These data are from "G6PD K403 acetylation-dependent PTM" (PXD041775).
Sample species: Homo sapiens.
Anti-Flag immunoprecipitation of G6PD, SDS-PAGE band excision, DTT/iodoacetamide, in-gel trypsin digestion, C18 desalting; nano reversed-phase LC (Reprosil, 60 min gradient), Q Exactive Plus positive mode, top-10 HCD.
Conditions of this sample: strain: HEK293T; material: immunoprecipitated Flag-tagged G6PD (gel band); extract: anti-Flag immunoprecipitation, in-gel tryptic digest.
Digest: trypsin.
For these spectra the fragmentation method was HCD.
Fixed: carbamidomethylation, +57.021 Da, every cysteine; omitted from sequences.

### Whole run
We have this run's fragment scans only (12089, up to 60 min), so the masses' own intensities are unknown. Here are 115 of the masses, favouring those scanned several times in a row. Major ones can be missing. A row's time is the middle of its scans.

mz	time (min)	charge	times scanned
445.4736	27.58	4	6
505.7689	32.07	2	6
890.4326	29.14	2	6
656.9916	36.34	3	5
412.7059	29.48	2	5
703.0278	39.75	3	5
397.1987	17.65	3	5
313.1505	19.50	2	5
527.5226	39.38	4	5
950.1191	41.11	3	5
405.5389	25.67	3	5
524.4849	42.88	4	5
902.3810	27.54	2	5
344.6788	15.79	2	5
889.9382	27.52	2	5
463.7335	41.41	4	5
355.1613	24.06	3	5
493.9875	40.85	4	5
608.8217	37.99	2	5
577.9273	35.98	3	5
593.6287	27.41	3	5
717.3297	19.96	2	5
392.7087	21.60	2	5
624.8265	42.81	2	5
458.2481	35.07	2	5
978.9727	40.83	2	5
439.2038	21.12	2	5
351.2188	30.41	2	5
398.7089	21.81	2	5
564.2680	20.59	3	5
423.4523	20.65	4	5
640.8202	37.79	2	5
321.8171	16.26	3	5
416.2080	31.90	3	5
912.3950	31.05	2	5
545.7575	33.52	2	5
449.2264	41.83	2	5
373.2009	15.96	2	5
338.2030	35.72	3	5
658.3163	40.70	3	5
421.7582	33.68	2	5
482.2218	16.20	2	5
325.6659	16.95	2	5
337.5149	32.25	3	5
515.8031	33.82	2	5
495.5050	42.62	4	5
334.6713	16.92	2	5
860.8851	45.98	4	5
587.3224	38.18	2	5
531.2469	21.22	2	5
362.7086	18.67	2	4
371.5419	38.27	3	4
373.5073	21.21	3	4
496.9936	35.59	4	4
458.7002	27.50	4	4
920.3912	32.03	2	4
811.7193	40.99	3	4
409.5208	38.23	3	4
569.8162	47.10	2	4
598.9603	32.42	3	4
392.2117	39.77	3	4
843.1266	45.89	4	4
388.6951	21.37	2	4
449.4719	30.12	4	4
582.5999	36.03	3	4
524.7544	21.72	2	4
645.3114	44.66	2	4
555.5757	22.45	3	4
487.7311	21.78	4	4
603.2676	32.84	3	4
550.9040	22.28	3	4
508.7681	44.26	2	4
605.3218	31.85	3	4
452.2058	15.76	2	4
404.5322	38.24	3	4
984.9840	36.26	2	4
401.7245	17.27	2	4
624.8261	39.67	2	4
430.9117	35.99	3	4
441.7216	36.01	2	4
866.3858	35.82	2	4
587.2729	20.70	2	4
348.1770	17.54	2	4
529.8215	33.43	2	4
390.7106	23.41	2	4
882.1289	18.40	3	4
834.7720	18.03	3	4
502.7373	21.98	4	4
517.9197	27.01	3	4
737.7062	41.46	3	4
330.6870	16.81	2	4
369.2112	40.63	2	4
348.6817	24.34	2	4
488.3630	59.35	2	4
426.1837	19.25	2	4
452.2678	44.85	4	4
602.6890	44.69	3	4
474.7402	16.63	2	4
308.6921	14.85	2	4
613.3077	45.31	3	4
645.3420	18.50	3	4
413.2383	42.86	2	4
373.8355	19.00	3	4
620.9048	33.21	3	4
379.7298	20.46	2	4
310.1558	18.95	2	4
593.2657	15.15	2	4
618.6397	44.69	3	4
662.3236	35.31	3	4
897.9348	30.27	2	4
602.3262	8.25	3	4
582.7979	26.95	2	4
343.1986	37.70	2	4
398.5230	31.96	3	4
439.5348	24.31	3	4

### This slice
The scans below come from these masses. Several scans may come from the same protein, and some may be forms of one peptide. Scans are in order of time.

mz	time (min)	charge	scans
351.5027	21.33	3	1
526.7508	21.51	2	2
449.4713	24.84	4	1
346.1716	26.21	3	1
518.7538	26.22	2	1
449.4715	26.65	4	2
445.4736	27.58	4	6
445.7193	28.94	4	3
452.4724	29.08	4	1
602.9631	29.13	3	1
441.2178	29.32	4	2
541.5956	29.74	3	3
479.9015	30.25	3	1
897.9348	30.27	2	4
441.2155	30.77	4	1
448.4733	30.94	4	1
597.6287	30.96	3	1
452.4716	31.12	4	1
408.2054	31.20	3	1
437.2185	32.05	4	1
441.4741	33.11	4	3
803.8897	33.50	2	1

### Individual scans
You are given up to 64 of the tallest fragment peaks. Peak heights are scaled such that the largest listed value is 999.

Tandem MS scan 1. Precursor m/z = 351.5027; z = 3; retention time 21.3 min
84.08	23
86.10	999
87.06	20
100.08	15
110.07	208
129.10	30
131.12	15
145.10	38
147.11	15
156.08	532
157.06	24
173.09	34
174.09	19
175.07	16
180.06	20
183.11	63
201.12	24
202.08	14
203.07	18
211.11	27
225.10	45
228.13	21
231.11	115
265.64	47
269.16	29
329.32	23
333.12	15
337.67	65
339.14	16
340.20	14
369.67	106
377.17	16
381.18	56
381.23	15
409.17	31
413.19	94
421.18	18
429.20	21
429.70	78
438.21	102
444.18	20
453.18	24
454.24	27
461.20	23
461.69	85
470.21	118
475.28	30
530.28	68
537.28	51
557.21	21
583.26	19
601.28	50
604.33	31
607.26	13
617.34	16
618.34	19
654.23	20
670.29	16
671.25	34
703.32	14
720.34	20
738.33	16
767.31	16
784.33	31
Candidate peptides:
#1 LNSHM[+15.9949]NALH	99%
Peak annotations:
84.08	23	unassigned
86.10	999	immonium L/I
87.06	20	immonium N
100.08	15	unassigned
110.07	208	immonium H
129.10	30	unassigned
131.12	15	unassigned
145.10	38	unassigned
147.11	15	unassigned
156.08	532	y1
157.06	24	unassigned
173.09	34	unassigned
174.09	19	int NS-28
175.07	16	unassigned
180.06	20	unassigned
183.11	63	unassigned
201.12	24	unassigned
202.08	14	int NS
203.07	18	unassigned
211.11	27	b2-17
225.10	45	int SH
228.13	21	b2
231.11	115	unassigned
265.64	47	unassigned
269.16	29	y2
329.32	23	unassigned
333.12	15	int M[+15.9949]NA
337.67	65	y6-64^2
339.14	16	int NSH
340.20	14	y3
369.67	106	y6^2
377.17	16	unassigned
381.18	56	unassigned
381.23	15	unassigned
409.17	31	unassigned
413.19	94	y7^2
421.18	18	unassigned
429.20	21	unassigned
429.70	78	unassigned
438.21	102	y8-64^2
444.18	20	unassigned
453.18	24	unassigned
454.24	27	y4
461.20	23	y8-18^2
461.69	85	y8-17^2
470.21	118	y8^2
475.28	30	unassigned
530.28	68	unassigned
537.28	51	y5-64
557.21	21	unassigned
583.26	19	unassigned
601.28	50	y5
604.33	31	unassigned
607.26	13	unassigned
617.34	16	unassigned
618.34	19	unassigned
654.23	20	unassigned
670.29	16	unassigned
671.25	34	unassigned
703.32	14	unassigned
720.34	20	b7-64
738.33	16	y6
767.31	16	b7-17
784.33	31	b7

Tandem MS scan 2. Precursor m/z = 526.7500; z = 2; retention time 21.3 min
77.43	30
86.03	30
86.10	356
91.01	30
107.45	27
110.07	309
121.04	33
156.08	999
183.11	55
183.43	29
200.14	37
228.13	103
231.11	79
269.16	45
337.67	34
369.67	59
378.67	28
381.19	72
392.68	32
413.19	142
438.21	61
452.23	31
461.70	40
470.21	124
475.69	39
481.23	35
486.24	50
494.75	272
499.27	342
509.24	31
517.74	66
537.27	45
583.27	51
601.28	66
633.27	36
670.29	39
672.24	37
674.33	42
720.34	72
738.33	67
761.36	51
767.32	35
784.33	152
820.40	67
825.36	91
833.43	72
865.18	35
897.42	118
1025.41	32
Same neutral mass as scan 1, at another charge and at about the same time. Shared peaks include scan 1's b7, y1, y2, y5, y6, y6^2, y7^2 and y8^2.
Candidate peptides:
#1 LNSHM[+15.9949]NALH	99%
Peak annotations:
77.43	30	unassigned
86.03	30	unassigned
86.10	356	immonium L/I
91.01	30	unassigned
107.45	27	unassigned
110.07	309	immonium H
121.04	33	unassigned
156.08	999	y1
183.11	55	unassigned
183.43	29	unassigned
200.14	37	a2
228.13	103	b2
231.11	79	unassigned
269.16	45	y2
337.67	34	y6-64^2
369.67	59	y6^2
378.67	28	unassigned
381.19	72	y7-64^2
392.68	32	b7^2
413.19	142	y7^2
438.21	61	y8-64^2
452.23	31	b4
461.70	40	y8-17^2
470.21	124	y8^2
475.69	39	unassigned
481.23	35	unassigned
486.24	50	unassigned
494.75	272	p-64^2
499.27	342	unassigned
509.24	31	unassigned
517.74	66	p-18^2
537.27	45	unassigned
583.27	51	unassigned
601.28	66	y5
633.27	36	unassigned
670.29	39	unassigned
672.24	37	unassigned
674.33	42	y6-64
720.34	72	b7-64
738.33	67	y6
761.36	51	y7-64
767.32	35	unassigned
784.33	152	b7
820.40	67	unassigned
825.36	91	y7
833.43	72	b8-64
865.18	35	unassigned
897.42	118	b8
1025.41	32	unassigned

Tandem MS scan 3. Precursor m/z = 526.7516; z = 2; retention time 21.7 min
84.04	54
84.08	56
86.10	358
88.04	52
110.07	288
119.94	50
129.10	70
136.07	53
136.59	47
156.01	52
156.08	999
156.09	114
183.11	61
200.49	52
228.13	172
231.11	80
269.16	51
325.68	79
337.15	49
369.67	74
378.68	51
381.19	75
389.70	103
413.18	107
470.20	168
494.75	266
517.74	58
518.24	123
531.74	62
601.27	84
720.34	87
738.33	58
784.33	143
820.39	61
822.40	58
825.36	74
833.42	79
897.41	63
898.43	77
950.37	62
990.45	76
Same neutral mass as scan 1, at another charge and at about the same time. Recurring here: that scan's b7, y1, y2, y5, y6, y6^2, y7^2 and y8^2.
Candidate peptides:
#1 LNSHM[+15.9949]NALH	99%
Peak annotations:
84.04	54	unassigned
84.08	56	unassigned
86.10	358	immonium L/I
88.04	52	unassigned
110.07	288	immonium H
119.94	50	unassigned
129.10	70	unassigned
136.07	53	unassigned
136.59	47	unassigned
156.01	52	unassigned
156.08	999	y1
156.09	114	unassigned
183.11	61	unassigned
200.49	52	unassigned
228.13	172	b2
231.11	80	unassigned
269.16	51	y2
325.68	79	unassigned
337.15	49	unassigned
369.67	74	y6^2
378.68	51	unassigned
381.19	75	y7-64^2
389.70	103	unassigned
413.18	107	y7^2
470.20	168	y8^2
494.75	266	unassigned
517.74	58	p-18^2
518.24	123	p-17^2
531.74	62	unassigned
601.27	84	y5
720.34	87	b7-64
738.33	58	y6
784.33	143	b7
820.39	61	unassigned
822.40	58	unassigned
825.36	74	y7
833.42	79	b8-64
897.41	63	b8
898.43	77	unassigned
950.37	62	unassigned
990.45	76	unassigned

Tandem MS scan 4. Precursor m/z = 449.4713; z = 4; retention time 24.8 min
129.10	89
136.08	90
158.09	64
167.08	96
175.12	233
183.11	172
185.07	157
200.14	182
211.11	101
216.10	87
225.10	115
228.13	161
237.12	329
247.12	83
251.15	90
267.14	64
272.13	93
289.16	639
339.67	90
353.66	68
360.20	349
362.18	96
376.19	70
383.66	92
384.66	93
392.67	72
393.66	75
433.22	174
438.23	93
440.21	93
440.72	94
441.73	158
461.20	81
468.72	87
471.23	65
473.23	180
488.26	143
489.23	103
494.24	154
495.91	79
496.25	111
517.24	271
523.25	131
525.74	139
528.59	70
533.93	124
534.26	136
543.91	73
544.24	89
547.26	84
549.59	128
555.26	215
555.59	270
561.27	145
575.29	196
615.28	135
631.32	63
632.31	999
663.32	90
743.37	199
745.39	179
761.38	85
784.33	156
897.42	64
Compared with scan 3, the neutral mass is about 742.37 Da heavier. Recurring here: that scan's b2, b7 and b8.
Candidate peptides:
#1 LNSHM[+15.9949]NALH[+15.9949]LGSQANR	65%
Peak annotations:
129.10	89	unassigned
136.08	90	unassigned
158.09	64	y1-17
167.08	96	unassigned
175.12	233	y1
183.11	172	unassigned
185.07	157	unassigned
200.14	182	a2
211.11	101	b2-17
216.10	87	int SQ
225.10	115	int SH
228.13	161	b2
237.12	329	unassigned
247.12	83	unassigned
251.15	90	unassigned
267.14	64	int LH[+15.9949]
272.13	93	y2-17
289.16	639	y2
339.67	90	unassigned
353.66	68	unassigned
360.20	349	y3
362.18	96	unassigned
376.19	70	unassigned
383.66	92	b7-18^2
384.66	93	unassigned
392.67	72	b7^2
393.66	75	unassigned
433.22	174	unassigned
438.23	93	unassigned
440.21	93	b8-18^2
440.72	94	y8-18^2
441.73	158	unassigned
461.20	81	unassigned
468.72	87	unassigned
471.23	65	y4-17
473.23	180	unassigned
488.26	143	y4
489.23	103	unassigned
494.24	154	y13^3
495.91	79	unassigned
496.25	111	unassigned
517.24	271	unassigned
523.25	131	y14^3
525.74	139	b9^2
528.59	70	unassigned
533.93	124	unassigned
534.26	136	unassigned
543.91	73	unassigned
544.24	89	unassigned
547.26	84	unassigned
549.59	128	unassigned
555.26	215	unassigned
555.59	270	unassigned
561.27	145	y15^3
575.29	196	y5
615.28	135	y6-17
631.32	63	unassigned
632.31	999	y6
663.32	90	y12-18^2
743.37	199	unassigned
745.39	179	y7
761.38	85	unassigned
784.33	156	b7
897.42	64	b8

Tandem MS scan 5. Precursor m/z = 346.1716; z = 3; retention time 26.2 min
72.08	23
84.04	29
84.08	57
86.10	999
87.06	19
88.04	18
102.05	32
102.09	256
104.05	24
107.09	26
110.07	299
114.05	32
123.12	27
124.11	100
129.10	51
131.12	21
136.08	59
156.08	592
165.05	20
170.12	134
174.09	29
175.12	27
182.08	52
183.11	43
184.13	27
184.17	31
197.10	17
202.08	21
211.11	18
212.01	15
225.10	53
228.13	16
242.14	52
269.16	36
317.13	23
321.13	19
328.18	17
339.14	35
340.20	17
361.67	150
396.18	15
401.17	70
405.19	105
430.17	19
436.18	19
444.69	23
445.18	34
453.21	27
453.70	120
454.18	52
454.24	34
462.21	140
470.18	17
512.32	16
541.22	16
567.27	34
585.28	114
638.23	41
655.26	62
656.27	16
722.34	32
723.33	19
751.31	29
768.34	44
Relative to scan 2, the neutral mass is about 15.99 Da lighter. Shared peaks include scan 2's b2, y1 and y2. Shifted by that mass, divided by the ion's charge: scan 2's b7 to 768.34, y5 to 585.28, y6 to 722.34, y6^2 to 361.67, y7^2 to 405.19.
Candidate peptides:
#1 LNSHMNALH	99%
Peak annotations:
72.08	23	unassigned
84.04	29	unassigned
84.08	57	unassigned
86.10	999	immonium L/I
87.06	19	immonium N
88.04	18	unassigned
102.05	32	unassigned
102.09	256	unassigned
104.05	24	immonium M
107.09	26	unassigned
110.07	299	immonium H
114.05	32	unassigned
123.12	27	unassigned
124.11	100	unassigned
129.10	51	unassigned
131.12	21	unassigned
136.08	59	unassigned
156.08	592	y1
165.05	20	unassigned
170.12	134	unassigned
174.09	29	int NS-28
175.12	27	unassigned
182.08	52	unassigned
183.11	43	unassigned
184.13	27	unassigned
184.17	31	unassigned
197.10	17	int SH-28
202.08	21	int NS
211.11	18	b2-17
212.01	15	unassigned
225.10	53	int SH
228.13	16	b2
242.14	52	unassigned
269.16	36	y2
317.13	23	int MNA
321.13	19	int NSH-18
328.18	17	unassigned
339.14	35	int NSH
340.20	17	y3
361.67	150	y6^2
396.18	15	y7-18^2
401.17	70	unassigned
405.19	105	y7^2
430.17	19	unassigned
436.18	19	unassigned
444.69	23	unassigned
445.18	34	unassigned
453.21	27	y8-18^2
453.70	120	y8-17^2
454.18	52	int HMNA
454.24	34	y4
462.21	140	y8^2
470.18	17	int NSHM
512.32	16	unassigned
541.22	16	unassigned
567.27	34	unassigned
585.28	114	y5
638.23	41	unassigned
655.26	62	unassigned
656.27	16	unassigned
722.34	32	y6
723.33	19	unassigned
751.31	29	b7-17
768.34	44	b7

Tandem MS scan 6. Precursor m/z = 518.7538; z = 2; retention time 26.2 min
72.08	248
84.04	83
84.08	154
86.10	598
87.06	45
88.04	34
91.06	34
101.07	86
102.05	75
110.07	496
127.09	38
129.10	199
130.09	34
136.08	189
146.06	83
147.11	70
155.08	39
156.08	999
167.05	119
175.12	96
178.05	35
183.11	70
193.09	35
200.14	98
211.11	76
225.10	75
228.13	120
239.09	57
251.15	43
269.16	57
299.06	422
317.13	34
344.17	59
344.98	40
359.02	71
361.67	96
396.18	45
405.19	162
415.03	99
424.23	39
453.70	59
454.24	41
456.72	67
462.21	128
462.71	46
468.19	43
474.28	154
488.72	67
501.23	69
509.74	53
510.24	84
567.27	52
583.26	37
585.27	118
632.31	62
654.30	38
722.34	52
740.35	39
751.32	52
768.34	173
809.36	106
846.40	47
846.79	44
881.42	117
Same neutral mass as scan 5, in a different charge state and at about the same time. The peaks in common include that scan's y1, y2, y4, y5, y6, y6^2, y7^2 and y8^2.
Candidate peptides:
#1 LNSHMNALH	99%
Peak annotations:
72.08	248	unassigned
84.04	83	unassigned
84.08	154	unassigned
86.10	598	immonium L/I
87.06	45	immonium N
88.04	34	unassigned
91.06	34	unassigned
101.07	86	unassigned
102.05	75	unassigned
110.07	496	immonium H
127.09	38	unassigned
129.10	199	unassigned
130.09	34	unassigned
136.08	189	unassigned
146.06	83	unassigned
147.11	70	unassigned
155.08	39	unassigned
156.08	999	y1
167.05	119	unassigned
175.12	96	unassigned
178.05	35	unassigned
183.11	70	unassigned
193.09	35	unassigned
200.14	98	a2
211.11	76	b2-17
225.10	75	int SH
228.13	120	b2
239.09	57	unassigned
251.15	43	y2-18
269.16	57	y2
299.06	422	unassigned
317.13	34	int MNA
344.17	59	unassigned
344.98	40	unassigned
359.02	71	unassigned
361.67	96	y6^2
396.18	45	y7-18^2
405.19	162	y7^2
415.03	99	unassigned
424.23	39	unassigned
453.70	59	y8-17^2
454.24	41	y4
456.72	67	unassigned
462.21	128	y8^2
462.71	46	unassigned
468.19	43	unassigned
474.28	154	unassigned
488.72	67	unassigned
501.23	69	unassigned
509.74	53	p-18^2
510.24	84	p-17^2
567.27	52	unassigned
583.26	37	b5
585.27	118	y5
632.31	62	unassigned
654.30	38	unassigned
722.34	52	y6
740.35	39	a7
751.32	52	b7-17
768.34	173	b7
809.36	106	y7
846.40	47	unassigned
846.79	44	unassigned
881.42	117	b8

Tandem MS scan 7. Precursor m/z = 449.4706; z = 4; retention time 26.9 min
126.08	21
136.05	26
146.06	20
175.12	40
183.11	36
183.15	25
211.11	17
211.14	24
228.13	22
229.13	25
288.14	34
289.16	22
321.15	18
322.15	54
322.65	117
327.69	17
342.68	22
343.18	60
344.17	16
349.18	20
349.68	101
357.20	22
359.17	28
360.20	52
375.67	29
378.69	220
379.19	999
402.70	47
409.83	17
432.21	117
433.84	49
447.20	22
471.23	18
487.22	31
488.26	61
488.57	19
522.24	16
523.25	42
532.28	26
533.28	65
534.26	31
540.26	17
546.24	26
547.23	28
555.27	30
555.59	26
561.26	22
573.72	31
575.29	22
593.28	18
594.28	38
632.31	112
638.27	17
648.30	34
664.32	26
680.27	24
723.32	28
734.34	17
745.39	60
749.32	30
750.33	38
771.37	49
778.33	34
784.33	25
Candidate peptides:
#1 LNSHM[+15.9949]NALH[+15.9949]LGSQANR	35%
#2 LNSH[+15.9949]M[+15.9949]NALHLGSQANR	30%
#3 LNSH[+15.9949]MNALH[+15.9949]LGSQANR	5%
The doubt is over which residue is modified.
Peak annotations, taking the likeliest candidate:
126.08	21	unassigned
136.05	26	unassigned
146.06	20	unassigned
175.12	40	y1
183.11	36	unassigned
183.15	25	unassigned
211.11	17	b2-17
211.14	24	unassigned
228.13	22	b2
229.13	25	unassigned
288.14	34	unassigned
289.16	22	y2
321.15	18	unassigned
322.15	54	unassigned
322.65	117	unassigned
327.69	17	unassigned
342.68	22	unassigned
343.18	60	unassigned
344.17	16	unassigned
349.18	20	unassigned
349.68	101	unassigned
357.20	22	unassigned
359.17	28	unassigned
360.20	52	y3
375.67	29	unassigned
378.69	220	unassigned
379.19	999	unassigned
402.70	47	unassigned
409.83	17	unassigned
432.21	117	unassigned
433.84	49	unassigned
447.20	22	unassigned
471.23	18	y4-17
487.22	31	unassigned
488.26	61	y4
488.57	19	unassigned
522.24	16	unassigned
523.25	42	y14^3
532.28	26	unassigned
533.28	65	y10-17^2
534.26	31	unassigned
540.26	17	unassigned
546.24	26	unassigned
547.23	28	unassigned
555.27	30	unassigned
555.59	26	unassigned
561.26	22	y15^3
573.72	31	unassigned
575.29	22	y5
593.28	18	unassigned
594.28	38	unassigned
632.31	112	y6
638.27	17	unassigned
648.30	34	unassigned
664.32	26	unassigned
680.27	24	unassigned
723.32	28	unassigned
734.34	17	unassigned
745.39	60	y7
749.32	30	unassigned
750.33	38	unassigned
771.37	49	unassigned
778.33	34	unassigned
784.33	25	b7

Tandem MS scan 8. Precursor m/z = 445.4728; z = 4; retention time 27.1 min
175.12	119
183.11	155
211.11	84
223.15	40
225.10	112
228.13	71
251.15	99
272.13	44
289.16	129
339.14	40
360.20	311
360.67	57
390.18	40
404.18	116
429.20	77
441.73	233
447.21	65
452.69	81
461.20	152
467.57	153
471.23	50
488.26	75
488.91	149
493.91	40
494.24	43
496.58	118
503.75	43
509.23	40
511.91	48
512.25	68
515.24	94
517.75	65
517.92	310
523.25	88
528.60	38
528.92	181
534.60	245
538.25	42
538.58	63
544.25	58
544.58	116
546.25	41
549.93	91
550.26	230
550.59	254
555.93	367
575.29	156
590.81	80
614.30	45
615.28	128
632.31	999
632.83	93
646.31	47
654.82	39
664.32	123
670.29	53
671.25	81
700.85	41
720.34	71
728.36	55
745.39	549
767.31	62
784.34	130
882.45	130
Against scan 3, the neutral mass is about 726.37 Da heavier. Recurring here: scan 3's b2 and b7. Moved by the same mass: that scan's y1 to 882.45 (y8 here).
Candidate peptides:
#1 LNSHM[+15.9949]NALHLGSQANR	99%
Peak annotations:
175.12	119	y1
183.11	155	unassigned
211.11	84	b2-17
223.15	40	int LH-28
225.10	112	int SH
228.13	71	b2
251.15	99	int LH
272.13	44	y2-17
289.16	129	y2
339.14	40	int NSH
360.20	311	y3
360.67	57	unassigned
390.18	40	unassigned
404.18	116	unassigned
429.20	77	unassigned
441.73	233	y8^2
447.21	65	unassigned
452.69	81	unassigned
461.20	152	unassigned
467.57	153	unassigned
471.23	50	y4-17
488.26	75	y4
488.91	149	y13^3
493.91	40	unassigned
494.24	43	unassigned
496.58	118	unassigned
503.75	43	unassigned
509.23	40	b9-17^2
511.91	48	unassigned
512.25	68	unassigned
515.24	94	unassigned
517.75	65	b9^2
517.92	310	y14^3
523.25	88	unassigned
528.60	38	unassigned
528.92	181	unassigned
534.60	245	unassigned
538.25	42	unassigned
538.58	63	unassigned
544.25	58	unassigned
544.58	116	unassigned
546.25	41	unassigned
549.93	91	unassigned
550.26	230	unassigned
550.59	254	unassigned
555.93	367	y15^3
575.29	156	y5
590.81	80	y11^2
614.30	45	y6-18
615.28	128	y6-17
632.31	999	y6
632.83	93	unassigned
646.31	47	b12^2
654.82	39	unassigned
664.32	123	y12^2
670.29	53	unassigned
671.25	81	unassigned
700.85	41	unassigned
720.34	71	b7-64
728.36	55	y7-17
745.39	549	y7
767.31	62	b7-17
784.34	130	b7
882.45	130	y8

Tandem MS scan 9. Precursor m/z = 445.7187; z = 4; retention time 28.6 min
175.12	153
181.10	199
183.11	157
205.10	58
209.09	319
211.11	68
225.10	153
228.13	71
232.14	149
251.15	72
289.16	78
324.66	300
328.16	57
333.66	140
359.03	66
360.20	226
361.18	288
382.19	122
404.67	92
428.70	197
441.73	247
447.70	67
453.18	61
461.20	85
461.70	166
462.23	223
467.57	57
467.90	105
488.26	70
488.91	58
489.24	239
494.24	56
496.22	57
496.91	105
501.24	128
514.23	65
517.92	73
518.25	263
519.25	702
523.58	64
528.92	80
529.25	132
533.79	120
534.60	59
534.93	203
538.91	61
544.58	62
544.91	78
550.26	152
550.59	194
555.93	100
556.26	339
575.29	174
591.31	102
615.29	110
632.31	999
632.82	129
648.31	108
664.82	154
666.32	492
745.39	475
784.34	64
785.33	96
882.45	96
Against scan 8, the neutral mass is about 0.98 Da heavier. The peaks in common include scan 8's y2, y3, y4, y5, y6, y7, y8 and y8^2. Shifted by that mass, divided by the ion's charge: that scan's b7 to 785.33, y11^2 to 591.31, y12^2 to 664.82, y13^3 to 489.24, y15^3 to 556.26.
Candidate peptides:
#1 LNSHM[+15.9949]N[+0.9840]ALHLGSQANR	98%
Peak annotations:
175.12	153	y1
181.10	199	unassigned
183.11	157	unassigned
205.10	58	unassigned
209.09	319	unassigned
211.11	68	b2-17
225.10	153	unassigned
228.13	71	b2
232.14	149	unassigned
251.15	72	unassigned
289.16	78	y2
324.66	300	unassigned
328.16	57	unassigned
333.66	140	unassigned
359.03	66	unassigned
360.20	226	y3
361.18	288	unassigned
382.19	122	unassigned
404.67	92	unassigned
428.70	197	unassigned
441.73	247	y8^2
447.70	67	unassigned
453.18	61	unassigned
461.20	85	unassigned
461.70	166	unassigned
462.23	223	unassigned
467.57	57	unassigned
467.90	105	unassigned
488.26	70	y4
488.91	58	unassigned
489.24	239	y13^3
494.24	56	unassigned
496.22	57	unassigned
496.91	105	unassigned
501.24	128	unassigned
514.23	65	unassigned
517.92	73	unassigned
518.25	263	unassigned
519.25	702	unassigned
523.58	64	unassigned
528.92	80	unassigned
529.25	132	unassigned
533.79	120	y10^2
534.60	59	unassigned
534.93	203	unassigned
538.91	61	unassigned
544.58	62	unassigned
544.91	78	unassigned
550.26	152	unassigned
550.59	194	unassigned
555.93	100	unassigned
556.26	339	y15^3
575.29	174	y5
591.31	102	y11^2
615.29	110	y6-17
632.31	999	y6
632.82	129	y12-64^2
648.31	108	unassigned
664.82	154	y12^2
666.32	492	unassigned
745.39	475	y7
784.34	64	unassigned
785.33	96	b7
882.45	96	y8

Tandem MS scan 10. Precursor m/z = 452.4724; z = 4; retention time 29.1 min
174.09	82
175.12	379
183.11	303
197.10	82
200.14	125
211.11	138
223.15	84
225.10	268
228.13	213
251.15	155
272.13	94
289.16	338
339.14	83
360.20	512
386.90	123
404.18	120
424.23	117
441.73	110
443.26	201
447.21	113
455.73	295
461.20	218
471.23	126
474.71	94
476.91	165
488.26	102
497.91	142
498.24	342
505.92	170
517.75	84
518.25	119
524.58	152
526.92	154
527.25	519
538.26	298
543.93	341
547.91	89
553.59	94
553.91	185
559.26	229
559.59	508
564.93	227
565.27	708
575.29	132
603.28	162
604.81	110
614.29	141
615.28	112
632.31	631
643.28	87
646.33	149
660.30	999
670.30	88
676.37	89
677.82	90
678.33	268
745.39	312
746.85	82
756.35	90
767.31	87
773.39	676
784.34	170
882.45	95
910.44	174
Compared with scan 8, this peptide measures about 28.00 Da heavier. Shared peaks include scan 8's b2, b7, b9^2, y1, y2, y3 and y4. Moved by the same mass, divided by the ion's charge: that scan's y5 to 603.28, y6 to 660.30, y7 to 773.39, y8 to 910.44, y8^2 to 455.73.
Candidate peptides:
#1 LNSHM[+15.9949]NALHLGS[+27.9949]QANR	85%
Peak annotations:
174.09	82	unassigned
175.12	379	y1
183.11	303	unassigned
197.10	82	int SH-28
200.14	125	a2
211.11	138	b2-17
223.15	84	int LH-28
225.10	268	int SH
228.13	213	b2
251.15	155	int LH
272.13	94	y2-17
289.16	338	y2
339.14	83	int NSH
360.20	512	y3
386.90	123	unassigned
404.18	120	unassigned
424.23	117	unassigned
441.73	110	unassigned
443.26	201	unassigned
447.21	113	unassigned
455.73	295	y8^2
461.20	218	unassigned
471.23	126	y4-17
474.71	94	unassigned
476.91	165	unassigned
488.26	102	y4
497.91	142	unassigned
498.24	342	y13^3
505.92	170	unassigned
517.75	84	b9^2
518.25	119	unassigned
524.58	152	unassigned
526.92	154	unassigned
527.25	519	y14^3
538.26	298	unassigned
543.93	341	unassigned
547.91	89	unassigned
553.59	94	unassigned
553.91	185	unassigned
559.26	229	unassigned
559.59	508	unassigned
564.93	227	unassigned
565.27	708	y15^3
575.29	132	unassigned
603.28	162	y5
604.81	110	y11^2
614.29	141	unassigned
615.28	112	unassigned
632.31	631	unassigned
643.28	87	y6-17
646.33	149	y12-64^2
660.30	999	y6
670.30	88	unassigned
676.37	89	unassigned
677.82	90	unassigned
678.33	268	y12^2
745.39	312	unassigned
746.85	82	y13^2
756.35	90	y7-17
767.31	87	b7-17
773.39	676	y7
784.34	170	b7
882.45	95	unassigned
910.44	174	y8

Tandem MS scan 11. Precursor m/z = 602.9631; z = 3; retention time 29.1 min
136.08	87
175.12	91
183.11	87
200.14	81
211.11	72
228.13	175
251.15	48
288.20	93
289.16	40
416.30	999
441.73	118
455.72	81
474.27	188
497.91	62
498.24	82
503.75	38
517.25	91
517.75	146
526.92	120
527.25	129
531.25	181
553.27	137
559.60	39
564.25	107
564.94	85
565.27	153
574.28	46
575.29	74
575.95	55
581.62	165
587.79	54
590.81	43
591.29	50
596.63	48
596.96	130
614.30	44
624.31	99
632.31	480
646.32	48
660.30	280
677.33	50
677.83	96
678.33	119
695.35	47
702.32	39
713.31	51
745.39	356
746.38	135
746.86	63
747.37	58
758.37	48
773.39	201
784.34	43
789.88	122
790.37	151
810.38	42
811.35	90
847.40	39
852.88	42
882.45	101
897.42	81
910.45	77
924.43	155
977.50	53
Candidate peptides:
#1 LNSHM[+15.9949]NALHLGS[+27.9949]QANR	45%
Peak annotations:
136.08	87	unassigned
175.12	91	y1
183.11	87	unassigned
200.14	81	a2
211.11	72	b2-17
228.13	175	b2
251.15	48	unassigned
288.20	93	unassigned
289.16	40	y2
416.30	999	unassigned
441.73	118	unassigned
455.72	81	y8^2
474.27	188	unassigned
497.91	62	unassigned
498.24	82	y13^3
503.75	38	unassigned
517.25	91	unassigned
517.75	146	b9^2
526.92	120	unassigned
527.25	129	y14^3
531.25	181	unassigned
553.27	137	unassigned
559.60	39	unassigned
564.25	107	unassigned
564.94	85	unassigned
565.27	153	y15^3
574.28	46	b10^2
575.29	74	unassigned
575.95	55	unassigned
581.62	165	p-64^3
587.79	54	unassigned
590.81	43	unassigned
591.29	50	unassigned
596.63	48	unassigned
596.96	130	p-18^3
614.30	44	unassigned
624.31	99	unassigned
632.31	480	unassigned
646.32	48	unassigned
660.30	280	y6
677.33	50	unassigned
677.83	96	unassigned
678.33	119	y12^2
695.35	47	unassigned
702.32	39	unassigned
713.31	51	b6
745.39	356	unassigned
746.38	135	unassigned
746.86	63	y13^2
747.37	58	unassigned
758.37	48	y14-64^2
773.39	201	y7
784.34	43	b7
789.88	122	unassigned
790.37	151	y14^2
810.38	42	unassigned
811.35	90	unassigned
847.40	39	y15^2
852.88	42	unassigned
882.45	101	unassigned
897.42	81	b8
910.45	77	y8
924.43	155	unassigned
977.50	53	unassigned

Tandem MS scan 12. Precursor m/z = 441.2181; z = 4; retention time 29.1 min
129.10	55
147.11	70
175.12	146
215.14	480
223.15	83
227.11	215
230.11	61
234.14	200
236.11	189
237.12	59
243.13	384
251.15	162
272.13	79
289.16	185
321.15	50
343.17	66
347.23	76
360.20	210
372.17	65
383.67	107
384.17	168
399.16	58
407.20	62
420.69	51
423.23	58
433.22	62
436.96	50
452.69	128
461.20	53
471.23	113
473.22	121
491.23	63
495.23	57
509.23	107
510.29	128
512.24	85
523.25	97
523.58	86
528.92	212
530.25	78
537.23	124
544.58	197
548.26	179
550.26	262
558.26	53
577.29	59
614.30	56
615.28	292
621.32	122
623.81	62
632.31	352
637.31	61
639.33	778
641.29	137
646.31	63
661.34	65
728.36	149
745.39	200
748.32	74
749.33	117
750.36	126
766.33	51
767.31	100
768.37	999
Candidate peptides:
#1 LN[-17.0265]SHM[+15.9949]NALHLGSQANR	30%
#2 LNSHM[+15.9949]N[-17.0265]ALHLGSQANR	30%
#3 LNSHM[+15.9949]NALHLGSQ[-17.0265]ANR	10%
The doubt is over which residue is modified.
Peak annotations, taking the likeliest candidate:
129.10	55	unassigned
147.11	70	unassigned
175.12	146	y1
215.14	480	unassigned
223.15	83	unassigned
227.11	215	unassigned
230.11	61	unassigned
234.14	200	unassigned
236.11	189	unassigned
237.12	59	unassigned
243.13	384	unassigned
251.15	162	unassigned
272.13	79	y2-17
289.16	185	y2
321.15	50	unassigned
343.17	66	y3-17
347.23	76	unassigned
360.20	210	y3
372.17	65	unassigned
383.67	107	unassigned
384.17	168	unassigned
399.16	58	unassigned
407.20	62	unassigned
420.69	51	unassigned
423.23	58	unassigned
433.22	62	y8-17^2
436.96	50	p-17^4
452.69	128	unassigned
461.20	53	unassigned
471.23	113	y4-17
473.22	121	unassigned
491.23	63	unassigned
495.23	57	unassigned
509.23	107	b9^2
510.29	128	unassigned
512.24	85	unassigned
523.25	97	unassigned
523.58	86	unassigned
528.92	212	unassigned
530.25	78	unassigned
537.23	124	unassigned
544.58	197	unassigned
548.26	179	unassigned
550.26	262	y15^3
558.26	53	y5-17
577.29	59	unassigned
614.30	56	y6-18
615.28	292	y6-17
621.32	122	unassigned
623.81	62	unassigned
632.31	352	y6
637.31	61	unassigned
639.33	778	unassigned
641.29	137	unassigned
646.31	63	unassigned
661.34	65	unassigned
728.36	149	y7-17
745.39	200	y7
748.32	74	unassigned
749.33	117	unassigned
750.36	126	unassigned
766.33	51	unassigned
767.31	100	b7
768.37	999	unassigned

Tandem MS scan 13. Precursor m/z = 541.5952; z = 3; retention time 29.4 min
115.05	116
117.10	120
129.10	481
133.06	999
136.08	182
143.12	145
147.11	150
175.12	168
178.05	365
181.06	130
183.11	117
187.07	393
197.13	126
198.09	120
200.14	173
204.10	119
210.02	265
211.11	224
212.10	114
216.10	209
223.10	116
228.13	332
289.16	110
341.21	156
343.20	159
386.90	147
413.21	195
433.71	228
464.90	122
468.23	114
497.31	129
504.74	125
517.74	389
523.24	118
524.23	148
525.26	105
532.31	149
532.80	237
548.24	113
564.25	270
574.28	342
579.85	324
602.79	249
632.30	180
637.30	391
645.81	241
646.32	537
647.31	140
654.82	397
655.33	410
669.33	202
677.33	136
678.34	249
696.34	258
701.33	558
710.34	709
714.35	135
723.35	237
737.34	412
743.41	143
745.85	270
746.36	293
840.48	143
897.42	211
Compared with scan 8, the neutral mass is about 156.10 Da lighter. The peaks in common include that scan's b2, b9^2 and b12^2. Moved by the same mass: that scan's y2 to 133.06 (y1 here), y3 to 204.10 (y2 here).
Candidate peptides:
#1 LNSHM[+15.9949]NALHLGSQAN	90%
#2 LNSH[+15.9949]MNALHLGSQAN	10%
The doubt is over which residue is modified.
Peak annotations, taking the likeliest candidate:
115.05	116	y1-18
117.10	120	unassigned
129.10	481	unassigned
133.06	999	y1
136.08	182	unassigned
143.12	145	unassigned
147.11	150	unassigned
175.12	168	unassigned
178.05	365	unassigned
181.06	130	unassigned
183.11	117	unassigned
187.07	393	y2-17
197.13	126	unassigned
198.09	120	int SQ-18
200.14	173	a2
204.10	119	y2
210.02	265	unassigned
211.11	224	b2-17
212.10	114	unassigned
216.10	209	int SQ
223.10	116	unassigned
228.13	332	b2
289.16	110	unassigned
341.21	156	unassigned
343.20	159	unassigned
386.90	147	unassigned
413.21	195	unassigned
433.71	228	unassigned
464.90	122	unassigned
468.23	114	unassigned
497.31	129	unassigned
504.74	125	unassigned
517.74	389	b9^2
523.24	118	unassigned
524.23	148	unassigned
525.26	105	unassigned
532.31	149	unassigned
532.80	237	unassigned
548.24	113	unassigned
564.25	270	unassigned
574.28	342	b10^2
579.85	324	unassigned
602.79	249	b11^2
632.30	180	unassigned
637.30	391	b12-18^2
645.81	241	y12-18^2
646.32	537	b12^2
647.31	140	unassigned
654.82	397	y12^2
655.33	410	y12^2 13C
669.33	202	unassigned
677.33	136	unassigned
678.34	249	unassigned
696.34	258	unassigned
701.33	558	b13-18^2
710.34	709	b13^2
714.35	135	unassigned
723.35	237	unassigned
737.34	412	b14-17^2
743.41	143	unassigned
745.85	270	b14^2
746.36	293	unassigned
840.48	143	unassigned
897.42	211	b8

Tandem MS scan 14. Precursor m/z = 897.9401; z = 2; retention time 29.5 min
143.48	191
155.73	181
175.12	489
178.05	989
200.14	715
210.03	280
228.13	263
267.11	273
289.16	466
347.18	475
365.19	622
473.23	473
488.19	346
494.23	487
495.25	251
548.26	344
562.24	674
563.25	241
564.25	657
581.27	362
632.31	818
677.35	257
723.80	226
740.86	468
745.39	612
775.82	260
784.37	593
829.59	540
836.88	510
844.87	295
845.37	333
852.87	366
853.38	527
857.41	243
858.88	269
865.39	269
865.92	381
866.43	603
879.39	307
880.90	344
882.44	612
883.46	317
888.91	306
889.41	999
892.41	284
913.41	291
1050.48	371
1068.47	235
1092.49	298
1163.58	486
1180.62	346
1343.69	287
Relative to scan 8, the neutral mass is about 16.00 Da heavier. The peaks in common include scan 8's b2, y1, y2, y6, y7 and y8.
Candidate peptides:
#1 LNSH[+15.9949]M[+15.9949]NALHLGSQANR	90%
Peak annotations:
143.48	191	unassigned
155.73	181	unassigned
175.12	489	y1
178.05	989	unassigned
200.14	715	a2
210.03	280	unassigned
228.13	263	b2
267.11	273	unassigned
289.16	466	y2
347.18	475	unassigned
365.19	622	unassigned
473.23	473	unassigned
488.19	346	unassigned
494.23	487	unassigned
495.25	251	unassigned
548.26	344	unassigned
562.24	674	unassigned
563.25	241	unassigned
564.25	657	unassigned
581.27	362	unassigned
632.31	818	y6
677.35	257	unassigned
723.80	226	unassigned
740.86	468	y13^2
745.39	612	y7
775.82	260	unassigned
784.37	593	y14^2
829.59	540	unassigned
836.88	510	unassigned
844.87	295	unassigned
845.37	333	unassigned
852.87	366	unassigned
853.38	527	unassigned
857.41	243	unassigned
858.88	269	unassigned
865.39	269	unassigned
865.92	381	unassigned
866.43	603	unassigned
879.39	307	unassigned
880.90	344	unassigned
882.44	612	y8
883.46	317	unassigned
888.91	306	p-18^2
889.41	999	p-17^2
892.41	284	unassigned
913.41	291	b8
1050.48	371	b9
1068.47	235	unassigned
1092.49	298	unassigned
1163.58	486	b10
1180.62	346	y11
1343.69	287	unassigned

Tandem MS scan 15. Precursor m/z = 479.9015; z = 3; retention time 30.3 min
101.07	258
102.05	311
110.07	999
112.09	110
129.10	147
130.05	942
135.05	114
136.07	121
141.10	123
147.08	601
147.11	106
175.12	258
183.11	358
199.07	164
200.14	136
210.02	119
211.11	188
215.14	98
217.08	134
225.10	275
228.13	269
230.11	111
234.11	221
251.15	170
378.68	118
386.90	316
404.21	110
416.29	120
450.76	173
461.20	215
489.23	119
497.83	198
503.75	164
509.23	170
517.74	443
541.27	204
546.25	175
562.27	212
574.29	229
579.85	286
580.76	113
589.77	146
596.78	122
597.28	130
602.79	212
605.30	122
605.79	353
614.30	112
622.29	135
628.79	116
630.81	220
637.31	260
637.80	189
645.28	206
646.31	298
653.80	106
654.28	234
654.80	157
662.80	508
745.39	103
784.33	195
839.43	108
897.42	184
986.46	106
Relative to scan 13, the neutral mass is about 185.08 Da lighter. Recurring here: that scan's b2, b8, b9^2, b10^2, b11^2 and b12^2. Shifted by that mass, divided by the ion's charge: that scan's y12^2 to 562.27 (y10^2 here).
Candidate peptides:
#1 LNSHM[+15.9949]NALHLGSQ	98%
Peak annotations:
101.07	258	immonium Q
102.05	311	unassigned
110.07	999	immonium H
112.09	110	unassigned
129.10	147	unassigned
130.05	942	y1-17
135.05	114	unassigned
136.07	121	unassigned
141.10	123	unassigned
147.08	601	y1
147.11	106	unassigned
175.12	258	unassigned
183.11	358	unassigned
199.07	164	unassigned
200.14	136	a2
210.02	119	unassigned
211.11	188	b2-17
215.14	98	unassigned
217.08	134	y2-17
225.10	275	int SH
228.13	269	b2
230.11	111	unassigned
234.11	221	y2
251.15	170	int LH
378.68	118	unassigned
386.90	316	unassigned
404.21	110	y4
416.29	120	unassigned
450.76	173	unassigned
461.20	215	unassigned
489.23	119	unassigned
497.83	198	unassigned
503.75	164	unassigned
509.23	170	b9-17^2
517.74	443	b9^2
541.27	204	y5
546.25	175	unassigned
562.27	212	y10^2
574.29	229	b10^2
579.85	286	unassigned
580.76	113	unassigned
589.77	146	unassigned
596.78	122	y11-18^2
597.28	130	y11-17^2
602.79	212	b11^2
605.30	122	unassigned
605.79	353	y11^2
614.30	112	unassigned
622.29	135	unassigned
628.79	116	unassigned
630.81	220	y12-64^2
637.31	260	b12-18^2
637.80	189	b12-17^2
645.28	206	unassigned
646.31	298	b12^2
653.80	106	y12-18^2
654.28	234	unassigned
654.80	157	unassigned
662.80	508	y12^2
745.39	103	unassigned
784.33	195	b7
839.43	108	y8
897.42	184	b8
986.46	106	y9

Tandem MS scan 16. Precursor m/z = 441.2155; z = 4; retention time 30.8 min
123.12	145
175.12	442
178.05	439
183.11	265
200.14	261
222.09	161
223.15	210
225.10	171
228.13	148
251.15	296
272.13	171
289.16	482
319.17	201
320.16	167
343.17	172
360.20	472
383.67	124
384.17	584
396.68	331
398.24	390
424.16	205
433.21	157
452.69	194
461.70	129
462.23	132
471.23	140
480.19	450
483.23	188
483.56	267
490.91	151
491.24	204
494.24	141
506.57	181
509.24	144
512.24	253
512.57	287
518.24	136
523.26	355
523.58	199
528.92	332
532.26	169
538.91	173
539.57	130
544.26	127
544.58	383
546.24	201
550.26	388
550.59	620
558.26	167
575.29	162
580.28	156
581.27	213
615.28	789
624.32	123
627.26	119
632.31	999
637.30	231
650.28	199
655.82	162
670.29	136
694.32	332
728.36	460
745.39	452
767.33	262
Candidate peptides: no confident match

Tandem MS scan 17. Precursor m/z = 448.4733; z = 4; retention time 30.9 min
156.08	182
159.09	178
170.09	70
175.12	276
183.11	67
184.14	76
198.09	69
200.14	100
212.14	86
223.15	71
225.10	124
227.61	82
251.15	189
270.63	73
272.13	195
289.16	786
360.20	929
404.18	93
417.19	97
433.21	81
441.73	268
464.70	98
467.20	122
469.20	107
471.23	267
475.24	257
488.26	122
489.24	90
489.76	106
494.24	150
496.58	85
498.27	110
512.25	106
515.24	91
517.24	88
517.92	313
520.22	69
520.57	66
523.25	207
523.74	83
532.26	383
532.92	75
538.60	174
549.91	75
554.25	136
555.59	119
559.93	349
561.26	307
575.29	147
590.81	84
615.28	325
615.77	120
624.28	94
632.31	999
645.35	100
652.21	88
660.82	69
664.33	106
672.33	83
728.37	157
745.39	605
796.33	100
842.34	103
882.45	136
Against scan 10, this peptide measures about 16.00 Da lighter. Shared peaks include scan 10's y1, y2, y3 and y4.
Candidate peptides:
#1 [+27.9949]-LNSHMNALHLGSQANR	80%
#2 LNS[+27.9949]HMNALHLGSQANR	10%
The doubt is over which residue is modified.
Peak annotations, taking the likeliest candidate:
156.08	182	unassigned
159.09	178	unassigned
170.09	70	unassigned
175.12	276	y1
183.11	67	unassigned
184.14	76	unassigned
198.09	69	unassigned
200.14	100	unassigned
212.14	86	unassigned
223.15	71	int LH-28
225.10	124	int SH
227.61	82	unassigned
251.15	189	int LH
270.63	73	unassigned
272.13	195	y2-17
289.16	786	y2
360.20	929	y3
404.18	93	unassigned
417.19	97	unassigned
433.21	81	y8-17^2
441.73	268	y8^2
464.70	98	unassigned
467.20	122	unassigned
469.20	107	unassigned
471.23	267	y4-17
475.24	257	unassigned
488.26	122	y4
489.24	90	unassigned
489.76	106	y9-17^2
494.24	150	unassigned
496.58	85	unassigned
498.27	110	y9^2
512.25	106	unassigned
515.24	91	b9-17^2
517.24	88	unassigned
517.92	313	unassigned
520.22	69	unassigned
520.57	66	unassigned
523.25	207	unassigned
523.74	83	b9^2
532.26	383	unassigned
532.92	75	unassigned
538.60	174	unassigned
549.91	75	unassigned
554.25	136	unassigned
555.59	119	unassigned
559.93	349	unassigned
561.26	307	unassigned
575.29	147	y5
590.81	84	y11^2
615.28	325	y6-17
615.77	120	unassigned
624.28	94	unassigned
632.31	999	y6
645.35	100	unassigned
652.21	88	unassigned
660.82	69	unassigned
664.33	106	unassigned
672.33	83	unassigned
728.37	157	y7-17
745.39	605	y7
796.33	100	b7
842.34	103	unassigned
882.45	136	y8

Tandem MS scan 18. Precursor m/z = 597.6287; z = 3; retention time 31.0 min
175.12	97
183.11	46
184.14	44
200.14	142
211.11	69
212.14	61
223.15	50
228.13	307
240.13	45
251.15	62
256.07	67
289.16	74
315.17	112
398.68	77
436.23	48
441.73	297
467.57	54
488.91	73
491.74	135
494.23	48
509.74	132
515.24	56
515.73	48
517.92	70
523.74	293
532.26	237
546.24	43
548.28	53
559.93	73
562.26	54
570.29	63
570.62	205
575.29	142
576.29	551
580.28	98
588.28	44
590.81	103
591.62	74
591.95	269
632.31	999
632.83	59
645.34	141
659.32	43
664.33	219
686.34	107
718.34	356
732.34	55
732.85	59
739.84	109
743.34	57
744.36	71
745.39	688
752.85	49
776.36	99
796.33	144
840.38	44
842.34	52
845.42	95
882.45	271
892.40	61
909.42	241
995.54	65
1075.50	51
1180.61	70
Compared with scan 10, the neutral mass is about 16.00 Da lighter. Recurring here: that scan's b2, y1 and y2. Moved by the same mass, divided by the ion's charge: that scan's y15^3 to 559.93.
Candidate peptides:
#1 LNS[+27.9949]HMNALHLGSQANR	75%
Peak annotations:
175.12	97	y1
183.11	46	unassigned
184.14	44	unassigned
200.14	142	a2
211.11	69	b2-17
212.14	61	unassigned
223.15	50	int LH-28
228.13	307	b2
240.13	45	unassigned
251.15	62	int LH
256.07	67	unassigned
289.16	74	y2
315.17	112	a3
398.68	77	b7^2
436.23	48	int NALH
441.73	297	y8^2
467.57	54	unassigned
488.91	73	unassigned
491.74	135	unassigned
494.23	48	unassigned
509.74	132	unassigned
515.24	56	b9-17^2
515.73	48	unassigned
517.92	70	unassigned
523.74	293	b9^2
532.26	237	unassigned
546.24	43	unassigned
548.28	53	unassigned
559.93	73	y15^3
562.26	54	unassigned
570.29	63	unassigned
570.62	205	unassigned
575.29	142	y5
576.29	551	unassigned
580.28	98	b10^2
588.28	44	unassigned
590.81	103	y11^2
591.62	74	p-18^3
591.95	269	p-17^3
632.31	999	y6
632.83	59	unassigned
645.34	141	unassigned
659.32	43	unassigned
664.33	219	unassigned
686.34	107	unassigned
718.34	356	unassigned
732.34	55	unassigned
732.85	59	unassigned
739.84	109	unassigned
743.34	57	b14-17^2
744.36	71	unassigned
745.39	688	y7
752.85	49	unassigned
776.36	99	unassigned
796.33	144	b7
840.38	44	unassigned
842.34	52	unassigned
845.42	95	unassigned
882.45	271	y8
892.40	61	b8-17
909.42	241	b8
995.54	65	y9
1075.50	51	unassigned
1180.61	70	y11

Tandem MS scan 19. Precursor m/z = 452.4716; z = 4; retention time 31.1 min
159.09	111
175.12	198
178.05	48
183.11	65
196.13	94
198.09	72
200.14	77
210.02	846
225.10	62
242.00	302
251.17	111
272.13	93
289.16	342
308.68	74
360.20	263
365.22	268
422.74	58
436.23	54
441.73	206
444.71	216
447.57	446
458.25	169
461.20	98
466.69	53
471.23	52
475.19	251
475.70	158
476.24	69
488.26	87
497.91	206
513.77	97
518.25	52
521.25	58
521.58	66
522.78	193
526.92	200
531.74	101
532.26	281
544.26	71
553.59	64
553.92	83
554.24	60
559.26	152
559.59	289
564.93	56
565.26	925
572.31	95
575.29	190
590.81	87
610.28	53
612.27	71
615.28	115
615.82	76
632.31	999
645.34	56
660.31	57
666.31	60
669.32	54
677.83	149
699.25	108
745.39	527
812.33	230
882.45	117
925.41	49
The same precursor as scan 10, but 2 min later. A modification may sit on another residue here, which would move the fragments between the two sites. The peaks in common include that scan's y1, y2, y3 and y4.
Candidate peptides:
#1 [+27.9949]-LNSHM[+15.9949]NALHLGSQANR	65%
#2 LNS[+27.9949]HM[+15.9949]NALHLGSQANR	20%
The doubt is over which residue is modified.
Peak annotations, taking the likeliest candidate:
159.09	111	unassigned
175.12	198	y1
178.05	48	unassigned
183.11	65	unassigned
196.13	94	unassigned
198.09	72	unassigned
200.14	77	unassigned
210.02	846	unassigned
225.10	62	unassigned
242.00	302	unassigned
251.17	111	unassigned
272.13	93	y2-17
289.16	342	y2
308.68	74	unassigned
360.20	263	y3
365.22	268	unassigned
422.74	58	unassigned
436.23	54	int NALH
441.73	206	y8^2
444.71	216	unassigned
447.57	446	unassigned
458.25	169	unassigned
461.20	98	unassigned
466.69	53	unassigned
471.23	52	y4-17
475.19	251	unassigned
475.70	158	unassigned
476.24	69	unassigned
488.26	87	y4
497.91	206	unassigned
513.77	97	unassigned
518.25	52	unassigned
521.25	58	unassigned
521.58	66	unassigned
522.78	193	unassigned
526.92	200	unassigned
531.74	101	b9^2
532.26	281	unassigned
544.26	71	unassigned
553.59	64	unassigned
553.92	83	unassigned
554.24	60	unassigned
559.26	152	unassigned
559.59	289	unassigned
564.93	56	unassigned
565.26	925	unassigned
572.31	95	unassigned
575.29	190	y5
590.81	87	y11^2
610.28	53	unassigned
612.27	71	unassigned
615.28	115	y6-17
615.82	76	unassigned
632.31	999	y6
645.34	56	unassigned
660.31	57	b12^2
666.31	60	unassigned
669.32	54	unassigned
677.83	149	unassigned
699.25	108	unassigned
745.39	527	y7
812.33	230	b7
882.45	117	y8
925.41	49	b8

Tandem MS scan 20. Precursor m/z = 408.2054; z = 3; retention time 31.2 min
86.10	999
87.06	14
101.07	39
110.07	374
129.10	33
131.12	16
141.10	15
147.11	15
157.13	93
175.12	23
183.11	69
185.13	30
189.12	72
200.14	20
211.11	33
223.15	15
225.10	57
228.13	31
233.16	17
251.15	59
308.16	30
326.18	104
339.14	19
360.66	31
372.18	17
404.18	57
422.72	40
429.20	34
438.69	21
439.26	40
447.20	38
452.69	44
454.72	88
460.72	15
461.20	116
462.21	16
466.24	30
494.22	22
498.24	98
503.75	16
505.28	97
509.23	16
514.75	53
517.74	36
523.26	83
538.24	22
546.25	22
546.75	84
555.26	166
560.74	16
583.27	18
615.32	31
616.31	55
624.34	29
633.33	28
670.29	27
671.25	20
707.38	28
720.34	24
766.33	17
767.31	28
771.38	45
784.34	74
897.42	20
Relative to scan 3, the neutral mass is about 170.11 Da heavier. The peaks in common include that scan's b2, b7 and b8. Shifted by that mass, divided by the ion's charge: that scan's y1 to 326.18 (y3 here), y2 to 439.26 (y4 here), y5 to 771.38 (y7 here), y6^2 to 454.72 (y8^2 here), y7^2 to 498.24 (y9^2 here).
Candidate peptides:
#1 LNSHM[+15.9949]NALHLG	99%
Peak annotations:
86.10	999	immonium L/I
87.06	14	immonium N
101.07	39	unassigned
110.07	374	immonium H
129.10	33	unassigned
131.12	16	unassigned
141.10	15	unassigned
147.11	15	unassigned
157.13	93	int AL-28
175.12	23	unassigned
183.11	69	unassigned
185.13	30	int AL
189.12	72	y2
200.14	20	a2
211.11	33	b2-17
223.15	15	int LH-28
225.10	57	int SH
228.13	31	b2
233.16	17	unassigned
251.15	59	int LH
308.16	30	unassigned
326.18	104	y3
339.14	19	int NSH
360.66	31	unassigned
372.18	17	unassigned
404.18	57	unassigned
422.72	40	y8-64^2
429.20	34	unassigned
438.69	21	unassigned
439.26	40	y4
447.20	38	unassigned
452.69	44	unassigned
454.72	88	y8^2
460.72	15	unassigned
461.20	116	unassigned
462.21	16	unassigned
466.24	30	y9-64^2
494.22	22	unassigned
498.24	98	y9^2
503.75	16	unassigned
505.28	97	unassigned
509.23	16	b9-17^2
514.75	53	unassigned
517.74	36	b9^2
523.26	83	y10-64^2
538.24	22	unassigned
546.25	22	y10-18^2
546.75	84	y10-17^2
555.26	166	y10^2
560.74	16	unassigned
583.27	18	unassigned
615.32	31	unassigned
616.31	55	unassigned
624.34	29	y6
633.33	28	unassigned
670.29	27	unassigned
671.25	20	unassigned
707.38	28	y7-64
720.34	24	b7-64
766.33	17	b7-18
767.31	28	b7-17
771.38	45	y7
784.34	74	b7
897.42	20	b8

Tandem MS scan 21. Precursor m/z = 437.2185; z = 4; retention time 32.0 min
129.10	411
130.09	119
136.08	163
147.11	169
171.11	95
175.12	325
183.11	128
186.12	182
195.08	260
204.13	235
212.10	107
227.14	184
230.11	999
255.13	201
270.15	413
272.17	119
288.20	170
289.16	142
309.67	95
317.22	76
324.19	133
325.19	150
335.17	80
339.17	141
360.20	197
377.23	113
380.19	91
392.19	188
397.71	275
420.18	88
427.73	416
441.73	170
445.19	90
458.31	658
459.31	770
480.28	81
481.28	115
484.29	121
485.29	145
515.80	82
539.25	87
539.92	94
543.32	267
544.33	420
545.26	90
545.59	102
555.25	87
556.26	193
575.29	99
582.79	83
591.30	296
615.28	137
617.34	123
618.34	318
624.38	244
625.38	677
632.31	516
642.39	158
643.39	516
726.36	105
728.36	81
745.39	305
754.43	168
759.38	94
Candidate peptides:
#1 LN[-17.0265]SHMNALHLGSQANR	20%
#2 LNSHMN[-17.0265]ALHLGSQANR	20%
The doubt is over which residue is modified.
Peak annotations, taking the likeliest candidate:
129.10	411	unassigned
130.09	119	unassigned
136.08	163	unassigned
147.11	169	unassigned
171.11	95	unassigned
175.12	325	y1
183.11	128	a2
186.12	182	unassigned
195.08	260	unassigned
204.13	235	unassigned
212.10	107	unassigned
227.14	184	unassigned
230.11	999	unassigned
255.13	201	unassigned
270.15	413	unassigned
272.17	119	unassigned
288.20	170	unassigned
289.16	142	y2
309.67	95	unassigned
317.22	76	unassigned
324.19	133	unassigned
325.19	150	unassigned
335.17	80	unassigned
339.17	141	unassigned
360.20	197	y3
377.23	113	unassigned
380.19	91	unassigned
392.19	188	unassigned
397.71	275	unassigned
420.18	88	unassigned
427.73	416	unassigned
441.73	170	y8^2
445.19	90	unassigned
458.31	658	unassigned
459.31	770	unassigned
480.28	81	unassigned
481.28	115	unassigned
484.29	121	unassigned
485.29	145	unassigned
515.80	82	unassigned
539.25	87	unassigned
539.92	94	unassigned
543.32	267	unassigned
544.33	420	unassigned
545.26	90	unassigned
545.59	102	unassigned
555.25	87	unassigned
556.26	193	unassigned
575.29	99	y5
582.79	83	unassigned
591.30	296	unassigned
615.28	137	y6-17
617.34	123	unassigned
618.34	318	unassigned
624.38	244	unassigned
625.38	677	unassigned
632.31	516	y6
642.39	158	unassigned
643.39	516	unassigned
726.36	105	unassigned
728.36	81	y7-17
745.39	305	y7
754.43	168	unassigned
759.38	94	y14-18^2

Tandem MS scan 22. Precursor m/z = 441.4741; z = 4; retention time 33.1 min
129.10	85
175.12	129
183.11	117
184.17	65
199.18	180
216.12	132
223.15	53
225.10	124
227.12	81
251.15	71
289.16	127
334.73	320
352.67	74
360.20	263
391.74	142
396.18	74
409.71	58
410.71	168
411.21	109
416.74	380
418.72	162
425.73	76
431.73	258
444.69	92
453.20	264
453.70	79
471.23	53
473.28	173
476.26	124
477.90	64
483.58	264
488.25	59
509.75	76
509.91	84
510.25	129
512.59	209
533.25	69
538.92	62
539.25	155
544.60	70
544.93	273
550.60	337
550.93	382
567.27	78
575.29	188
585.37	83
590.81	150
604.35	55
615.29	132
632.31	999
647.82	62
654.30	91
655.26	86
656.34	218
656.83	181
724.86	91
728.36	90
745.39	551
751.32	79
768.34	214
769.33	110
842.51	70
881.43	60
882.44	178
Compared with scan 8, the neutral mass is about 15.99 Da lighter. The peaks in common include that scan's y2, y3, y4, y5, y6, y7, y8 and y11^2. Shifted by that mass, divided by the ion's charge: that scan's b7 to 768.34, b9^2 to 509.75, y12^2 to 656.34, y13^3 to 483.58, y14^3 to 512.59.
Candidate peptides:
#1 LNSHMNALHLGSQANR	99%
Peak annotations:
129.10	85	unassigned
175.12	129	y1
183.11	117	unassigned
184.17	65	unassigned
199.18	180	unassigned
216.12	132	unassigned
223.15	53	int LH-28
225.10	124	int SH
227.12	81	unassigned
251.15	71	int LH
289.16	127	y2
334.73	320	unassigned
352.67	74	unassigned
360.20	263	y3
391.74	142	unassigned
396.18	74	unassigned
409.71	58	unassigned
410.71	168	unassigned
411.21	109	unassigned
416.74	380	unassigned
418.72	162	unassigned
425.73	76	unassigned
431.73	258	unassigned
444.69	92	unassigned
453.20	264	unassigned
453.70	79	unassigned
471.23	53	y4-17
473.28	173	unassigned
476.26	124	unassigned
477.90	64	unassigned
483.58	264	y13^3
488.25	59	y4
509.75	76	b9^2
509.91	84	unassigned
510.25	129	unassigned
512.59	209	y14^3
533.25	69	unassigned
538.92	62	unassigned
539.25	155	unassigned
544.60	70	unassigned
544.93	273	unassigned
550.60	337	y15^3
550.93	382	y15^3 13C
567.27	78	unassigned
575.29	188	y5
585.37	83	unassigned
590.81	150	y11^2
604.35	55	unassigned
615.29	132	y6-17
632.31	999	y6
647.82	62	y12-17^2
654.30	91	unassigned
655.26	86	unassigned
656.34	218	y12^2
656.83	181	unassigned
724.86	91	y13^2
728.36	90	y7-17
745.39	551	y7
751.32	79	b7-17
768.34	214	b7
769.33	110	unassigned
842.51	70	unassigned
881.43	60	b8
882.44	178	y8

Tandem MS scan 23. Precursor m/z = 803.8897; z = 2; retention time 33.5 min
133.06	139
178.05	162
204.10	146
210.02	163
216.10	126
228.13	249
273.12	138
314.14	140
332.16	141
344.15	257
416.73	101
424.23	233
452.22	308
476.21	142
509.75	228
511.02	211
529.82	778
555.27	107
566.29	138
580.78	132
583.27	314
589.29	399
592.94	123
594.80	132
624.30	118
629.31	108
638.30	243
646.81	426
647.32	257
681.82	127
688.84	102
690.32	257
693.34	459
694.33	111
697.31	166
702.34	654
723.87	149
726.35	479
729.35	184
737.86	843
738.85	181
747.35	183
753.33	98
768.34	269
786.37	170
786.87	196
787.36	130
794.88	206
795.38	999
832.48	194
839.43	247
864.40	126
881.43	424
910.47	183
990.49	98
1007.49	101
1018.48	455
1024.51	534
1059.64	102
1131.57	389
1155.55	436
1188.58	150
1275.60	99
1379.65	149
Relative to scan 13, the neutral mass is about 16.00 Da lighter. Shared peaks include that scan's b2, y1 and y2. Shifted by that mass, divided by the ion's charge: that scan's b8 to 881.43, b9^2 to 509.75, b10^2 to 566.29, b11^2 to 594.80, b13^2 to 702.34.
Candidate peptides:
#1 LNSHMNALHLGSQAN	99%
Peak annotations:
133.06	139	y1
178.05	162	unassigned
204.10	146	y2
210.02	163	unassigned
216.10	126	int SQ
228.13	249	b2
273.12	138	int GSQ
314.14	140	y3-18
332.16	141	y3
344.15	257	int GSQA
416.73	101	unassigned
424.23	233	a4
452.22	308	b4
476.21	142	y5
509.75	228	b9^2
511.02	211	unassigned
529.82	778	unassigned
555.27	107	a5
566.29	138	b10^2
580.78	132	unassigned
583.27	314	b5
589.29	399	y6
592.94	123	unassigned
594.80	132	b11^2
624.30	118	unassigned
629.31	108	b12-18^2
638.30	243	y12-17^2
646.81	426	y12^2
647.32	257	unassigned
681.82	127	y13-17^2
688.84	102	unassigned
690.32	257	y13^2
693.34	459	b13-18^2
694.33	111	unassigned
697.31	166	b6
702.34	654	b13^2
723.87	149	unassigned
726.35	479	y7
729.35	184	b14-17^2
737.86	843	b14^2
738.85	181	unassigned
747.35	183	y14^2
753.33	98	unassigned
768.34	269	b7
786.37	170	unassigned
786.87	196	unassigned
787.36	130	unassigned
794.88	206	p-18^2
795.38	999	p-17^2
832.48	194	unassigned
839.43	247	y8
864.40	126	b8-17
881.43	424	b8
910.47	183	y9
990.49	98	a9
1007.49	101	y10-17
1018.48	455	b9
1024.51	534	y10
1059.64	102	unassigned
1131.57	389	b10
1155.55	436	y11
1188.58	150	b11
1275.60	99	unassigned
1379.65	149	y13

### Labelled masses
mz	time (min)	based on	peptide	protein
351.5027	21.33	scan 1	LNSHM[+15.9949]NALH	G6PD
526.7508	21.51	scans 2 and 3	LNSHM[+15.9949]NALH	G6PD
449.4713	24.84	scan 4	LNSHM[+15.9949]NALH[+15.9949]LGSQANR (uncertain)	G6PD, if the peptide is right
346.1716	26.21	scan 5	LNSHMNALH	G6PD
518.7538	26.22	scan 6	LNSHMNALH	G6PD
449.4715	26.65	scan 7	LNSHM[+15.9949]NALH[+15.9949]LGSQANR (only a guess)	G6PD, if the peptide is right
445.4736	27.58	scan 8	LNSHM[+15.9949]NALHLGSQANR	G6PD
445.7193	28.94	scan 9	LNSHM[+15.9949]N[+0.9840]ALHLGSQANR	G6PD
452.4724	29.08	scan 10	LNSHM[+15.9949]NALHLGS[+27.9949]QANR	G6PD
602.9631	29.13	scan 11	LNSHM[+15.9949]NALHLGS[+27.9949]QANR (only a guess)	G6PD, if the peptide is right
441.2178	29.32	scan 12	LN[-17.0265]SHM[+15.9949]NALHLGSQANR (only a guess)	G6PD, if the peptide is right
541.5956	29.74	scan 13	LNSHM[+15.9949]NALHLGSQAN (site uncertain)	G6PD
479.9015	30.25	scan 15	LNSHM[+15.9949]NALHLGSQ	G6PD
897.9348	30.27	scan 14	LNSH[+15.9949]M[+15.9949]NALHLGSQANR	G6PD
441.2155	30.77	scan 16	no label	-
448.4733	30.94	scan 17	[+27.9949]-LNSHMNALHLGSQANR (site uncertain)	G6PD
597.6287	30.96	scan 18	LNS[+27.9949]HMNALHLGSQANR (uncertain)	G6PD, if the peptide is right
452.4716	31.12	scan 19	[+27.9949]-LNSHM[+15.9949]NALHLGSQANR (site uncertain)	G6PD
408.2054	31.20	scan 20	LNSHM[+15.9949]NALHLG	G6PD
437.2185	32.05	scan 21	LN[-17.0265]SHMNALHLGSQANR (only a guess)	G6PD, if the peptide is right
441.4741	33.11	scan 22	LNSHMNALHLGSQANR	G6PD
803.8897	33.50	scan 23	LNSHMNALHLGSQAN	G6PD

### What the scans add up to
- Scans 1, 2, 3, 5, 6, 8, 9, 10, 13, 14, 15, 17, 19, 20, 22 and 23: 5 peptides of Glucose-6-phosphate 1-dehydrogenase (G6PD, P11413). These scans cover residues 121-136 of its 515 residues. Scans 4, 7, 11, 12, 18 and 21 may belong here too.